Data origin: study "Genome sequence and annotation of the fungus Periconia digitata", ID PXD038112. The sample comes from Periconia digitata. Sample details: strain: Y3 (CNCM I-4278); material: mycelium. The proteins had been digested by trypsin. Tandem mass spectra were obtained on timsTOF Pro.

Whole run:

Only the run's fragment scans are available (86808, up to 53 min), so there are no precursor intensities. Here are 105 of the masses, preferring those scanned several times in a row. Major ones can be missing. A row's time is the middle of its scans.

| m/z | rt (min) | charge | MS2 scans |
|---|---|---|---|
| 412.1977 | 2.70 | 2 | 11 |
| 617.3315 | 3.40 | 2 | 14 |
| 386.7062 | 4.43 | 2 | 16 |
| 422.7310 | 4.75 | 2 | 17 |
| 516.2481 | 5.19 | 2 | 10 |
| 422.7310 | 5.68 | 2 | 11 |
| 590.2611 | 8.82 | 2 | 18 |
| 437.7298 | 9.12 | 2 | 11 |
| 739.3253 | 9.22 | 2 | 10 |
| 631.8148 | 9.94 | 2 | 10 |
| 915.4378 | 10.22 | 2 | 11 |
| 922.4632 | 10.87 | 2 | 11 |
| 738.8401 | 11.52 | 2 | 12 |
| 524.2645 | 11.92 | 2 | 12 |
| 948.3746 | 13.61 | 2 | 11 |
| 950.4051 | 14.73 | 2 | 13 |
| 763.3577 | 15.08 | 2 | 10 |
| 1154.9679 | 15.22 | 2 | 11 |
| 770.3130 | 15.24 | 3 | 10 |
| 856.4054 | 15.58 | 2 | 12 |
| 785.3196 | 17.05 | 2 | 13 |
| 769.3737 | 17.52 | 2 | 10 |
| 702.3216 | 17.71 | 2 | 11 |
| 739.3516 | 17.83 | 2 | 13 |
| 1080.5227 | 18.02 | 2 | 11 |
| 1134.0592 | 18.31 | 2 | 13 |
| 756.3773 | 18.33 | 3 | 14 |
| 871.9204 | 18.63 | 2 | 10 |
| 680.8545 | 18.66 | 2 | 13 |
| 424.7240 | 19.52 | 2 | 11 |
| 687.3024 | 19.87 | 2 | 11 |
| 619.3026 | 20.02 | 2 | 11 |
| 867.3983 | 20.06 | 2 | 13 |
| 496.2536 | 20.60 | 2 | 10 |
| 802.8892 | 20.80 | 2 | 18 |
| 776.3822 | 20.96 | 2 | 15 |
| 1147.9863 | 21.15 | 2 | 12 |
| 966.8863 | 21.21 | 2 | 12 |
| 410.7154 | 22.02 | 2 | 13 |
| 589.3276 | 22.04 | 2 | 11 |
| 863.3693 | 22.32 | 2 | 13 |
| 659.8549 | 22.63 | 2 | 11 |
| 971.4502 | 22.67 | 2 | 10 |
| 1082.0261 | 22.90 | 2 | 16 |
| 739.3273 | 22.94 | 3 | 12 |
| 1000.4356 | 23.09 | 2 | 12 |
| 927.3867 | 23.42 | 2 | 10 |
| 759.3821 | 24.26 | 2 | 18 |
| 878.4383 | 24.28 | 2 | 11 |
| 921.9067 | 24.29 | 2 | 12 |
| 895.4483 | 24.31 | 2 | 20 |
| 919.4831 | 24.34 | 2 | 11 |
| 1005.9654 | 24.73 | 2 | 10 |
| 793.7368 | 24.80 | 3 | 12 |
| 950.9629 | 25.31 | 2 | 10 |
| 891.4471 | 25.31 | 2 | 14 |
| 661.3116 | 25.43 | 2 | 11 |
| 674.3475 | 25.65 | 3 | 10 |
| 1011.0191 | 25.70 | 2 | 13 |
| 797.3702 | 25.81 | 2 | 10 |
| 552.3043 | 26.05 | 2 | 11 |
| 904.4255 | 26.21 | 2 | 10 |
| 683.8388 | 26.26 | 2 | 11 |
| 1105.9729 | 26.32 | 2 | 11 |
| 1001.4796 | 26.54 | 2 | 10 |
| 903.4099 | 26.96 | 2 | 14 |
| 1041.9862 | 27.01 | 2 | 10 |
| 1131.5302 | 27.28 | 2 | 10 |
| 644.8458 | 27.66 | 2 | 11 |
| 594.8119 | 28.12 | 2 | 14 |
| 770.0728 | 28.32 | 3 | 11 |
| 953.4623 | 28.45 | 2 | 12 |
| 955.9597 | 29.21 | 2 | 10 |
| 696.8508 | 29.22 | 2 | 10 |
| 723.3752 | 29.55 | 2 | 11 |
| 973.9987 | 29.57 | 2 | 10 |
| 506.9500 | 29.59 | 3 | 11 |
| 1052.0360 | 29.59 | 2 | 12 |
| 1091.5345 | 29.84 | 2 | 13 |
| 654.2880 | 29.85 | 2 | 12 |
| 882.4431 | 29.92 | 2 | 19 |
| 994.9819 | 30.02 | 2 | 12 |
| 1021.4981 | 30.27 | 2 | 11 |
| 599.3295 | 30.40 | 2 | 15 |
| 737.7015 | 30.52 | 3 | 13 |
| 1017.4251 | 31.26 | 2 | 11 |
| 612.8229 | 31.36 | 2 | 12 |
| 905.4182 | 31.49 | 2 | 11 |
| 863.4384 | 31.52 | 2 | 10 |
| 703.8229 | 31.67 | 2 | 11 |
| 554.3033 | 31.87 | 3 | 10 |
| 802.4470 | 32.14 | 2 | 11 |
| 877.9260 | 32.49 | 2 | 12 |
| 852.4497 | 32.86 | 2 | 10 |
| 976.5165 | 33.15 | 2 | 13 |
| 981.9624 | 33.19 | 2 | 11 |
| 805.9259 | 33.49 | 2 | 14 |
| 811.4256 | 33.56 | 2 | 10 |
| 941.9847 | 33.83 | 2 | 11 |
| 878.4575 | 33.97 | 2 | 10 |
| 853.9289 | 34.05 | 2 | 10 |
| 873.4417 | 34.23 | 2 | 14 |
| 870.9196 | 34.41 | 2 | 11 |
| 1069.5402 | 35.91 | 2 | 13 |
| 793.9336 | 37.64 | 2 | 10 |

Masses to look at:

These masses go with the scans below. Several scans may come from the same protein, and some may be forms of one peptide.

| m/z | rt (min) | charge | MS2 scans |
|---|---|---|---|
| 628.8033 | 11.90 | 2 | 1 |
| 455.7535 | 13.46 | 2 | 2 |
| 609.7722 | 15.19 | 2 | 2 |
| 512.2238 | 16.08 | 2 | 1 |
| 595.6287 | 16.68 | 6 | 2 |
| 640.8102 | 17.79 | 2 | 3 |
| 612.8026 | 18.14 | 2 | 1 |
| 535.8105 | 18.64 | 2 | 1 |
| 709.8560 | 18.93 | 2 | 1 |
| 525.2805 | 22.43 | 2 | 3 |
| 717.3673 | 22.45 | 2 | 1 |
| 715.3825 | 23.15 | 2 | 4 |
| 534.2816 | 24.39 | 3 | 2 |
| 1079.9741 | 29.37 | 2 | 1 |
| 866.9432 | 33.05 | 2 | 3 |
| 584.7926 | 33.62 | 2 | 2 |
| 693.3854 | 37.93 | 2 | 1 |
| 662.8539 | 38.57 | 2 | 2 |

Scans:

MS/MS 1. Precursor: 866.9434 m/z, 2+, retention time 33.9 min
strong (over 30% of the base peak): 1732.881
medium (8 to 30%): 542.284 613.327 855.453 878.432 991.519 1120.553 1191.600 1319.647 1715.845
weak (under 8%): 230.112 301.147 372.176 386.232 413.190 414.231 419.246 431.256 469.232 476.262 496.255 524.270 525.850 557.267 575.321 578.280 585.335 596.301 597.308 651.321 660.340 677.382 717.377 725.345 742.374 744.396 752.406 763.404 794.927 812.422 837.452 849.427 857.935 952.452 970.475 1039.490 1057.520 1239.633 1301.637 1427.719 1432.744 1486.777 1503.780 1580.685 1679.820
Peaks accounted for:
  419.25 y3
  476.26 y4
  575.32 y5
  763.40 y7
  878.43 y8
  991.52 y9
  496.26 y9++
  1120.55 y10
  1191.60 y11
  596.30 y11++
  1319.65 y12
  660.34 y12++
  1432.74 y13
  1503.78 y14
  752.41 y14++
  230.11 b2
  301.15 b3
  414.23 b4
  542.28 b5
  613.33 b6
  742.37 b7
  855.45 b8
  970.48 b9
  1057.52 b10
  1427.72 b14
  1301.64 y12-H2O
  651.32 y12-H2O++
  1486.78 y14-NH3
  524.27 b5-H2O
  725.35 b7-NH3
  837.45 b8-H2O
  952.45 b9-H2O
  1039.49 b10-H2O
  1239.63 b12-H2O
  585.34 a6
  857.94 parent-H2O++
  1732.88 parent
Hits: {"TQALQAEIDSTVGIMR": 0.99}

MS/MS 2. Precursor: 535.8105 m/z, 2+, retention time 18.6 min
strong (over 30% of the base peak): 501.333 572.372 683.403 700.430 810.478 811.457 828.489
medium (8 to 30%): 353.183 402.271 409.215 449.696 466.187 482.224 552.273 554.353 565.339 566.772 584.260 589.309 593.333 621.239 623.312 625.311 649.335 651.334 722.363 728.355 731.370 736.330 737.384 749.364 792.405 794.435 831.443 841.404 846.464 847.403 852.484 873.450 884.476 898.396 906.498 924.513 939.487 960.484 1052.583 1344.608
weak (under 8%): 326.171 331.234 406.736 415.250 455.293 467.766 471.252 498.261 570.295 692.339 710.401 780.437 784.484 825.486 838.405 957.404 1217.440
Peaks accounted for:
  331.23 y3
  402.27 y4
  501.33 y5
  572.37 y6
  700.43 y7
  828.49 y8
  570.30 b5
  924.51 b9
  683.40 y7-NH3
  811.46 y8-NH3
  353.18 b3-H2O
  482.22 b4-NH3
  552.27 b5-H2O
  651.33 b6-H2O
  906.50 b9-H2O
Hits: {"ELQQAVALAK": 0.99}

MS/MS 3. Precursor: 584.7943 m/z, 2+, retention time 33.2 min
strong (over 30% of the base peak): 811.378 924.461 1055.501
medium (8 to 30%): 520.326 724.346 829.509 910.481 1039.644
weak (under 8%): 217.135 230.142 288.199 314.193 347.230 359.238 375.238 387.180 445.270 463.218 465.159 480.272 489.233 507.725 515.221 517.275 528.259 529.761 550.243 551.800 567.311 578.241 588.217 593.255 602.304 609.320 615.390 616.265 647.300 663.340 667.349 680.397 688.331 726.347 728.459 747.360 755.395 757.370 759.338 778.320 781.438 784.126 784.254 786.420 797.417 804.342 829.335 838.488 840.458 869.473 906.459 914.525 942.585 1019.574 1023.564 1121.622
Peaks accounted for:
  347.23 y3
  609.32 y5
  724.35 y6
  811.38 y7
  924.46 y8
  1055.50 y9
  528.26 y9++
  906.46 y8-H2O
  217.14 a2
  463.22 int LSDF
  465.16 int SDFD
Hits: {"IMLSDFDLSK": 0.99}

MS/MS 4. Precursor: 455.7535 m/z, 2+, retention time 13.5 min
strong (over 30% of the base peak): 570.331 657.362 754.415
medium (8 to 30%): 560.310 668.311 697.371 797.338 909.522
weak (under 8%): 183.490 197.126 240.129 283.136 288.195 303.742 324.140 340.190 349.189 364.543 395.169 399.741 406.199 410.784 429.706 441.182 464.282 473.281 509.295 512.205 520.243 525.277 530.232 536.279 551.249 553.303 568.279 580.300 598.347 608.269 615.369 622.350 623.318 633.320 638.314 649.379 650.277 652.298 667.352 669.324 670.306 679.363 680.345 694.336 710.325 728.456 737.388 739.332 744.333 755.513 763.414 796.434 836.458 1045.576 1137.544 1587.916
Peaks accounted for:
  473.28 y4
  570.33 y5
  657.36 y6
  754.42 y7
  553.30 y5-NH3
  737.39 y7-NH3
  836.46 y8-NH3
  197.13 int VP
  283.14 int PGQ
Hits: {"GVPSPGQIR": 0.99}

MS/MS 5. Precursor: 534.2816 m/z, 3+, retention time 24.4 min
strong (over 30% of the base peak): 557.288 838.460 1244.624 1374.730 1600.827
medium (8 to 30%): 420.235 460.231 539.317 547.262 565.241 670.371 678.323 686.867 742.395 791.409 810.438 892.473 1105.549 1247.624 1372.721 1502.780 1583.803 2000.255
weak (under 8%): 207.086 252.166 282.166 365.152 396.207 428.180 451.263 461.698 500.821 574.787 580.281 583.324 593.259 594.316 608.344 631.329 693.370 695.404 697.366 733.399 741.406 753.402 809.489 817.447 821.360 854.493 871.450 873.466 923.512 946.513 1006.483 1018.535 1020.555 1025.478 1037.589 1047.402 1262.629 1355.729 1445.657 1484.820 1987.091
Peaks accounted for:
  428.18 y4
  565.24 y5
  678.32 y6
  791.41 y7
  396.21 y7++
  1018.54 y9
  1244.62 y11
  1372.72 y12
  686.87 y12++
  810.44 b7
  923.51 b8
  1600.83 parent
Hits: {"DLKPENILLHQSGH": 0.90}

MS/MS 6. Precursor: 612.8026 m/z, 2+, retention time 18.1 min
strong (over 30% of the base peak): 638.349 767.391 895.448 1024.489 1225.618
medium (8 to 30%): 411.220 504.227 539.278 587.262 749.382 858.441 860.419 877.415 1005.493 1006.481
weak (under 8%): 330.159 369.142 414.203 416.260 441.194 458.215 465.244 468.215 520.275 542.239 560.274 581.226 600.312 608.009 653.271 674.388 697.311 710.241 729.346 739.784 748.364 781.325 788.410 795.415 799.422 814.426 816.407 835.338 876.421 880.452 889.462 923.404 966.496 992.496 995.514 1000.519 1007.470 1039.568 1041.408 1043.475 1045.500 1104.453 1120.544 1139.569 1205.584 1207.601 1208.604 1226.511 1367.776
Peaks accounted for:
  411.22 y3
  539.28 y4
  638.35 y5
  767.39 y6
  895.45 y7
  1024.49 y8
  330.16 b3
  458.22 b4
  587.26 b5
  749.38 y6-H2O
  1006.48 y8-H2O
  1007.47 y8-NH3
  504.23 y8-NH3++
  1120.54 y9-NH3
  441.19 b4-NH3
Hits: {"SLEQEVQTYK": 0.99}

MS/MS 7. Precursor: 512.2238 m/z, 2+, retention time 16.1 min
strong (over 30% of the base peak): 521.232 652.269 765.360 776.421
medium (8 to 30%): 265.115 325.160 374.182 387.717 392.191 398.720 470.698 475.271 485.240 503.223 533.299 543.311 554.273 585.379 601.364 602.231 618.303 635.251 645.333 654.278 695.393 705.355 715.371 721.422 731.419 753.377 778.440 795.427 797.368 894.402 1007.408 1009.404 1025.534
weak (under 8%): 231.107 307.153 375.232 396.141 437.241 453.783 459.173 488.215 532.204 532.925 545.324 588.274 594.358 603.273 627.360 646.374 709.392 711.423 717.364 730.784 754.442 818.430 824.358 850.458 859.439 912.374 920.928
Peaks accounted for:
  392.19 y3
  521.23 y4
  652.27 y5
  765.36 y6
  894.40 y7
  503.22 b4
  635.25 y5-NH3
  374.18 y6-H2O++
  488.22 int LMEN
Hits: {"EELMENMK": 0.99}

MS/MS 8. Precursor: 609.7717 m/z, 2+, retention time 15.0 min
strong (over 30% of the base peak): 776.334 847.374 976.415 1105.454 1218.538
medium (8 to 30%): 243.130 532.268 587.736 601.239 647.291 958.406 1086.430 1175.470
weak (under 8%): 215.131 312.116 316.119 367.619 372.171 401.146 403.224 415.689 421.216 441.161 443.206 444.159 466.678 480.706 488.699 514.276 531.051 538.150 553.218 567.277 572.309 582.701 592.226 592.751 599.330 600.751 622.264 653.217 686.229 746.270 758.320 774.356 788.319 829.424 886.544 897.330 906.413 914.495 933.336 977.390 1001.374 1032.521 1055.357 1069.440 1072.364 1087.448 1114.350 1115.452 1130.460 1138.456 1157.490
Peaks accounted for:
  403.22 y3
  532.27 y4
  647.29 y5
  776.33 y6
  847.37 y7
  976.42 y8
  1105.45 y9
  243.13 b2
  372.17 b3
  443.21 b4
  758.32 y6-H2O
  958.41 y8-H2O
  1087.45 y9-H2O
  1218.54 parent
Hits: {"IEEAEDELDR": 0.99}

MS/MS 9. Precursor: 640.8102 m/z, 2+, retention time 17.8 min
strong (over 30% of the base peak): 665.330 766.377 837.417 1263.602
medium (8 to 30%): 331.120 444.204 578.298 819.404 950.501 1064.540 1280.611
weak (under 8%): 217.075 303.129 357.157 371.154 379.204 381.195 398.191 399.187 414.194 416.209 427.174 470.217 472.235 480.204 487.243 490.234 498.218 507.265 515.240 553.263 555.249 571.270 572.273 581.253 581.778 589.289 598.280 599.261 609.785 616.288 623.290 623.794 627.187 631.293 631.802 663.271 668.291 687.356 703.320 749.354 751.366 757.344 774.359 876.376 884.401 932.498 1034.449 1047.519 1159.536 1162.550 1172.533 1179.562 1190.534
Peaks accounted for:
  379.20 y3
  507.27 y4
  578.30 y5
  665.33 y6
  766.38 y7
  837.42 y8
  950.50 y9
  1064.54 y10
  1179.56 y11
  331.12 b3
  444.20 b4
  515.24 b5
  616.29 b6
  703.32 b7
  774.36 b8
  490.23 y4-NH3
  749.35 y7-NH3
  819.40 y8-H2O
  932.50 y9-H2O
  1047.52 y10-NH3
  1162.55 y11-NH3
  581.78 y11-NH3++
  427.17 b4-NH3
  498.22 b5-NH3
  598.28 b6-H2O
  599.26 b6-NH3
  884.40 b9-H2O
  303.13 a3
  416.21 a4
  487.24 a5
  631.80 parent-H2O++
  1280.61 parent
  414.19 int DNLA
Hits: {"TDNLATSAQGFR": 0.99}

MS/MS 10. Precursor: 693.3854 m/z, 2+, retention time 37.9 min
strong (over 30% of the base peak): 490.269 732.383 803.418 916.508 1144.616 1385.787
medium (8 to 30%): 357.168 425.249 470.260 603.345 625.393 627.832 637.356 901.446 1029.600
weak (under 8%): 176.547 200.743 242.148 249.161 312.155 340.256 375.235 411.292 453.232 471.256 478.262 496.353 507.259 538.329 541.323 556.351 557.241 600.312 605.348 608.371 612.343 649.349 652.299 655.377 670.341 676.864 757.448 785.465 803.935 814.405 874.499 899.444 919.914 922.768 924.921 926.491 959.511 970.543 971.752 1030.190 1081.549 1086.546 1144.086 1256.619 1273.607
Peaks accounted for:
  375.24 y3
  490.27 y4
  603.35 y5
  732.38 y6
  803.42 y7
  916.51 y8
  1029.60 y9
  1144.62 y10
  242.15 b2
  470.26 b4
  627.83 y11-H2O++
  453.23 b4-NH3
  637.36 b6-NH3
  1081.55 b10-NH3
Hits: {"IQDLLAEIDSIR": 0.99}

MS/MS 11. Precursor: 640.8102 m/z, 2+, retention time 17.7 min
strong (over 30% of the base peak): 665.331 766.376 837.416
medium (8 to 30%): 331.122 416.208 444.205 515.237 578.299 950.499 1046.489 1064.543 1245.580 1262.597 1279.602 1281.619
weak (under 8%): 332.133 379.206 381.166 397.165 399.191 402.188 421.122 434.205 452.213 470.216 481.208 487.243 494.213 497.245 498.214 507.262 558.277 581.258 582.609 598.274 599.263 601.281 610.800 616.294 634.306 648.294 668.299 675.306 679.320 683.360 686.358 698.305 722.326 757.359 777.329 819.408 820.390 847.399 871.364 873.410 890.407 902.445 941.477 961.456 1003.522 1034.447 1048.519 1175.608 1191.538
Same precursor as scan 9 and at about the same time. Recurring here: that scan's y3, y4, y5, y6, y7, y8, y9 and y10.
Peaks accounted for:
  379.21 y3
  507.26 y4
  578.30 y5
  665.33 y6
  766.38 y7
  837.42 y8
  950.50 y9
  1064.54 y10
  331.12 b3
  444.21 b4
  515.24 b5
  616.29 b6
  819.41 y8-H2O
  820.39 y8-NH3
  498.21 b5-NH3
  598.27 b6-H2O
  599.26 b6-NH3
  416.21 a4
Hits: {"TDNLATSAQGFR": 0.99}

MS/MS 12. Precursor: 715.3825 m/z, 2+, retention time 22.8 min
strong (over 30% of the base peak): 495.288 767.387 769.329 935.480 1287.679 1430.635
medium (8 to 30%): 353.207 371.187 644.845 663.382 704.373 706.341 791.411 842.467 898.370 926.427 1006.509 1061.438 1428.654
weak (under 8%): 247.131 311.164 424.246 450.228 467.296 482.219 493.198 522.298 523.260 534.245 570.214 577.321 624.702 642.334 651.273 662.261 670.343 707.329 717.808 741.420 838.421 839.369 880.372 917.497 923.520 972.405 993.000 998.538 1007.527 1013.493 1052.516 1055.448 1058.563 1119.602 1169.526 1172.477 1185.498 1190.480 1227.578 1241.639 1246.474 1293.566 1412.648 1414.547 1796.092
Peaks accounted for:
  670.34 y6
  767.39 y7
  838.42 y8
  935.48 y9
  1006.51 y10
  1119.60 y11
  1287.68 y13
  311.16 b4
  424.25 b5
  495.29 b6
  663.38 b8
  467.30 a6
Hits: {"AAPALAPAPPPVDDK": 0.99}
Likely interfering peptide: AGLEYEGEFDSSK (2+), giving b4 371.19, y7 769.33, y8 898.37, y9 1061.44, y10 1190.48

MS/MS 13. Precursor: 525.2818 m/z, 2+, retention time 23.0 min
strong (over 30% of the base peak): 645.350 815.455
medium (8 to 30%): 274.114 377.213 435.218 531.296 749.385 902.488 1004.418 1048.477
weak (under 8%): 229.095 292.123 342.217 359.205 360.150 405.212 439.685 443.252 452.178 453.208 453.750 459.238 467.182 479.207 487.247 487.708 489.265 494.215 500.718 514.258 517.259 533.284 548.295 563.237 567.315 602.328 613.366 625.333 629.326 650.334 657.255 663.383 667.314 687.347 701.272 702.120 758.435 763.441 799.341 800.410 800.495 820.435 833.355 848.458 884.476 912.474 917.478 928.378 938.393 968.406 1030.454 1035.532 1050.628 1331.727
Peaks accounted for:
  435.22 y4
  548.30 y5
  645.35 y6
  758.44 y7
  815.46 y8
  902.49 y9
  292.12 b3
  405.21 b4
  884.48 y9-H2O
  274.11 b3-H2O
  377.21 a4
Hits: {"FSGLPLSSNK": 0.99}

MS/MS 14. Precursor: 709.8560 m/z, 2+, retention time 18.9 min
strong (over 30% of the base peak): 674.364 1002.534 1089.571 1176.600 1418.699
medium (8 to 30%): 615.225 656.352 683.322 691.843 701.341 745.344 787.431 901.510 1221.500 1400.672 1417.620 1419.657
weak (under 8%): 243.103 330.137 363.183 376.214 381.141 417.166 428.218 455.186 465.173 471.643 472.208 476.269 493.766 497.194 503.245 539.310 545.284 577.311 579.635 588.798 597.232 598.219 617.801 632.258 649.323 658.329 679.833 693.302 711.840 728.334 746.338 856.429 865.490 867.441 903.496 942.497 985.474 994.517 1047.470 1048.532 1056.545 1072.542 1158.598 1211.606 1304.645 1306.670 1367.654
Peaks accounted for:
  363.18 y3
  476.27 y4
  577.31 y5
  674.36 y6
  901.51 y8
  1002.53 y9
  1089.57 y10
  545.28 y10++
  1176.60 y11
  588.80 y11++
  1304.65 y13
  243.10 b3
  330.14 b4
  417.17 b5
  632.26 b7
  745.34 b8
  1056.55 b11
  656.35 y6-H2O
  1072.54 y10-NH3
  1158.60 y11-H2O
  615.23 b7-NH3
  728.33 b8-NH3
  701.34 parent-NH3++
  1418.70 parent
Hits: {"NGASSTNLPTIDTK": 0.99}

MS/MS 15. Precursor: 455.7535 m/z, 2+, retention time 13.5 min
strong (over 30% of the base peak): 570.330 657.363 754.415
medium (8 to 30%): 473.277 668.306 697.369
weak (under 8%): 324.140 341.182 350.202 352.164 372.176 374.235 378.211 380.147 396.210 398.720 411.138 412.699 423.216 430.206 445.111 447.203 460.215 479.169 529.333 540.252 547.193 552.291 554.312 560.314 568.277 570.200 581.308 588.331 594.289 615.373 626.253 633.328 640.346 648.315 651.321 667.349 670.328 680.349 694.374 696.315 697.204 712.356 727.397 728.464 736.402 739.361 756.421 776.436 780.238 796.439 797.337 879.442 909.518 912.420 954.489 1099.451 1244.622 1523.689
Same precursor as scan 4 and at about the same time. Recurring here: that scan's y4, y5, y6 and y7.
Peaks accounted for:
  473.28 y4
  570.33 y5
  657.36 y6
  754.42 y7
  341.18 b4
  736.40 b8
  640.35 y6-NH3
Hits: {"GVPSPGQIR": 0.99}

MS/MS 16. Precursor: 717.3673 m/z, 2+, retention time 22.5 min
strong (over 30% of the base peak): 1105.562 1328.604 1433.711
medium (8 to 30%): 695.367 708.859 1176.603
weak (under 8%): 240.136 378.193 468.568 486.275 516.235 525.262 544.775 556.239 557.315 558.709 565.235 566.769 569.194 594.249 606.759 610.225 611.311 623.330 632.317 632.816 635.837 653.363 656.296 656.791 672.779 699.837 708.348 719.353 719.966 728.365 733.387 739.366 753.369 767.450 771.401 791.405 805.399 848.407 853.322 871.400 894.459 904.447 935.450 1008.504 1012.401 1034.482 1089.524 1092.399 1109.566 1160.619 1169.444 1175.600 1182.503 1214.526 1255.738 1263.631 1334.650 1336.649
Peaks accounted for:
  378.19 y4
  525.26 y5
  695.37 y7
  894.46 y9
  1008.50 y10
  1105.56 y11
  1176.60 y12
  1263.63 y13
  632.32 y13++
  1334.65 y14
  611.31 b7
  739.37 b8
  544.78 y11-NH3++
  240.14 b3-H2O
  708.86 parent-NH3++
Hits: {"VASAPNAQGLFSSGK": 0.99}

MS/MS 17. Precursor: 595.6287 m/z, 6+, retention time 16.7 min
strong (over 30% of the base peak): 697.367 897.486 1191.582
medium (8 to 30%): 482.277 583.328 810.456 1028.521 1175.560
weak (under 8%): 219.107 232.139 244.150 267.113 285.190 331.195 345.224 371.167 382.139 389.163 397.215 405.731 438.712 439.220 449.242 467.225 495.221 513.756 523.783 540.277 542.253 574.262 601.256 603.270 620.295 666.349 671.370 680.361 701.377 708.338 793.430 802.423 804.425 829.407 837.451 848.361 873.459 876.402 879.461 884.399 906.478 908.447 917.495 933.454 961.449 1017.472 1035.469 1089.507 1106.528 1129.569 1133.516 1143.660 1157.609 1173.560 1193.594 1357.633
Peaks accounted for: nothing assigned
Hits: not identified

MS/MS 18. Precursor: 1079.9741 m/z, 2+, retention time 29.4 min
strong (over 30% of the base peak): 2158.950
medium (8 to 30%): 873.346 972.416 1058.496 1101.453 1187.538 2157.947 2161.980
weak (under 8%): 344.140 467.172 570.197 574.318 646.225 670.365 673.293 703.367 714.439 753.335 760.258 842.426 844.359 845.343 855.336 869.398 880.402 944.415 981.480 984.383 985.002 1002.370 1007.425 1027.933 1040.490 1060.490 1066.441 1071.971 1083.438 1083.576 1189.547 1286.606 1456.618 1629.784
Peaks accounted for:
  574.32 y5
  703.37 y6
  1058.50 y9
  1187.54 y10
  1286.61 y11
  760.26 b7
  873.35 b8
  972.42 b9
  1101.45 b10
  944.42 y8-NH3
  1040.49 y9-H2O
  855.34 b8-H2O
  1083.44 b10-H2O
  2158.95 parent
Hits: {"DVDAEDDLVEPEEEEQAVK": 0.90}

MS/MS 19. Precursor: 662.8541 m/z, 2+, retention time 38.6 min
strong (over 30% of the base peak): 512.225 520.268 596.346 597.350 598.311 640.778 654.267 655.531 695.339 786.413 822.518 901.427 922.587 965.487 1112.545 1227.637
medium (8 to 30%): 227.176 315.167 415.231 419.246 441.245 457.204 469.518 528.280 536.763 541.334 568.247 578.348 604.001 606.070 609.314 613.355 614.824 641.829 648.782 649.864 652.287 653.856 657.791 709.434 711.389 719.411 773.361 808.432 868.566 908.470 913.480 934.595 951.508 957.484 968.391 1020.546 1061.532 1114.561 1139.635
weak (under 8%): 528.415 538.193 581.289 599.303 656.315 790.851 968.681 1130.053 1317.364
Peaks accounted for: nothing assigned
Hits: not identified

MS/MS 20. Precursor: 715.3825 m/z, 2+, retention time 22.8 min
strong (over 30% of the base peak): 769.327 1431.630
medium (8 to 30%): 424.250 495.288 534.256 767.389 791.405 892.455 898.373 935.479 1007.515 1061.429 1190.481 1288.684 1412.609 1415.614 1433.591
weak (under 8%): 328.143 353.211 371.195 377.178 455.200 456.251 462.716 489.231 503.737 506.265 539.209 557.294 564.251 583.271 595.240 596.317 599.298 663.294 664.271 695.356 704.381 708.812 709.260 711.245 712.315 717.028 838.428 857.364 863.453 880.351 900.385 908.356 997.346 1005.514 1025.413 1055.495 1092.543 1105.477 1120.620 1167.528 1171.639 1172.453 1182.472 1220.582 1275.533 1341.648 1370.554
The same precursor as scan 12 and at about the same time. Shared peaks include that scan's b5, b6, y7, y8 and y9.
Peaks accounted for:
  767.39 y7
  838.43 y8
  935.48 y9
  424.25 b5
  495.29 b6
Hits: {"AAPALAPAPPPVDDK": 0.90}
Likely interfering peptide: AGLEYEGEFDSSK (2+), giving b5 534.26, y5 583.27, b6 663.29, y6 712.32, y7 769.33, y8 898.37, y9 1061.43, y10 1190.48

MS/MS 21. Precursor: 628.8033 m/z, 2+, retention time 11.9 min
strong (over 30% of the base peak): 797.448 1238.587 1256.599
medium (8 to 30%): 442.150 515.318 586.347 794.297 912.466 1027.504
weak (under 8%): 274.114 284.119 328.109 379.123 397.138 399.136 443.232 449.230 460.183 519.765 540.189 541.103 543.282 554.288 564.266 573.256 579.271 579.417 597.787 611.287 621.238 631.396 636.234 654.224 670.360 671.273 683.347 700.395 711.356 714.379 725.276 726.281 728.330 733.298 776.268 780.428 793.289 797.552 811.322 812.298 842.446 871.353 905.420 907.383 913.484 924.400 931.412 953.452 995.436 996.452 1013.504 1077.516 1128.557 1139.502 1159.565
Peaks accounted for:
  515.32 y5
  586.35 y6
  700.40 y7
  797.45 y8
  912.47 y9
  1027.50 y10
  1128.56 y11
  671.27 b6
  780.43 y8-NH3
  328.11 b3-NH3
  442.15 b4-H2O
  540.19 b5-NH3
  654.22 b6-NH3
  725.28 b7-NH3
  811.32 b8-H2O
  812.30 b8-NH3
  924.40 b9-H2O
  995.44 b10-H2O
  554.29 int PNASLA
Hits: {"QTDDPNASLAPK": 0.99}

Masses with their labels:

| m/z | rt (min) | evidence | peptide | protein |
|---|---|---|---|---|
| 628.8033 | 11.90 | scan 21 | QTDDPNASLAPK | non-specific serine/threonine protein kinase (A0A9W4U2N4) |
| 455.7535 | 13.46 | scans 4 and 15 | GVPSPGQIR | non-specific serine/threonine protein kinase (A0A9W4U2N4) |
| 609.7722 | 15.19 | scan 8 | IEEAEDELDR | Autophagy-related protein 11 (A0A9W4UPC5) |
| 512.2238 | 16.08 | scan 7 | EELMENMK | Autophagy-related protein 11 (A0A9W4UPC5) |
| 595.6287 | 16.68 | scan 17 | unlabelled | - |
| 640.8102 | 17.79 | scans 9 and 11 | TDNLATSAQGFR | V-SNARE coiled-coil homology domain-containing protein (A0A9W4U4U7) |
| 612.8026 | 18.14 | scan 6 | SLEQEVQTYK | Autophagy-related protein 11 (A0A9W4UPC5) |
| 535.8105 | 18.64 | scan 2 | ELQQAVALAK | Autophagy-related protein 11 (A0A9W4UPC5) |
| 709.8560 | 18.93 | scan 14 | NGASSTNLPTIDTK | non-specific serine/threonine protein kinase (A0A9W4U2N4) |
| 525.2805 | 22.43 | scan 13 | FSGLPLSSNK | non-specific serine/threonine protein kinase (A0A9W4U2N4) |
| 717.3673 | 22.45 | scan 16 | VASAPNAQGLFSSGK | non-specific serine/threonine protein kinase (A0A9W4U2N4) |
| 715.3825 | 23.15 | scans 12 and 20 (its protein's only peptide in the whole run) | AAPALAPAPPPVDDK | Uncharacterized protein (A0A9W4UUD0) (rests on one peptide) |
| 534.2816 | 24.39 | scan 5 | DLKPENILLHQSGH | non-specific serine/threonine protein kinase (A0A9W4U2N4) |
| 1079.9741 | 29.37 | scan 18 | DVDAEDDLVEPEEEEQAVK | Replication factor C subunit 1 (A0A9W4UQI8) |
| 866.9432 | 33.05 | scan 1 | TQALQAEIDSTVGIMR | V-SNARE coiled-coil homology domain-containing protein (A0A9W4U4U7) |
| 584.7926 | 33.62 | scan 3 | IMLSDFDLSK | non-specific serine/threonine protein kinase (A0A9W4U2N4) |
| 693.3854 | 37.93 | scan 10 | IQDLLAEIDSIR | Autophagy-related protein 11 (A0A9W4UPC5) |
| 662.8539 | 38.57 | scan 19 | unlabelled | - |

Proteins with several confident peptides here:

- Scans 1, 9 and 11: 2 peptides of V-SNARE coiled-coil homology domain-containing protein (PDIGIT_LOCUS1407, A0A9W4U4U7). These scans cover residues 32-47 and 67-78 of its 123 residues.
- Scans 2, 6, 7, 8 and 10: 5 peptides of Autophagy-related protein 11 (PDIGIT_LOCUS13639, A0A9W4UPC5). These scans cover residues 694-701, 713-722, 725-734, 750-761 and 833-842 of its 1454 residues.
- Scans 3, 4, 5, 13, 14, 15, 16 and 21: 7 peptides of non-specific serine/threonine protein kinase (PDIGIT_LOCUS908, A0A9W4U2N4). These scans cover residues 19-28, 58-69, 152-166, 211-219, 370-393 and 408-421 of its 632 residues.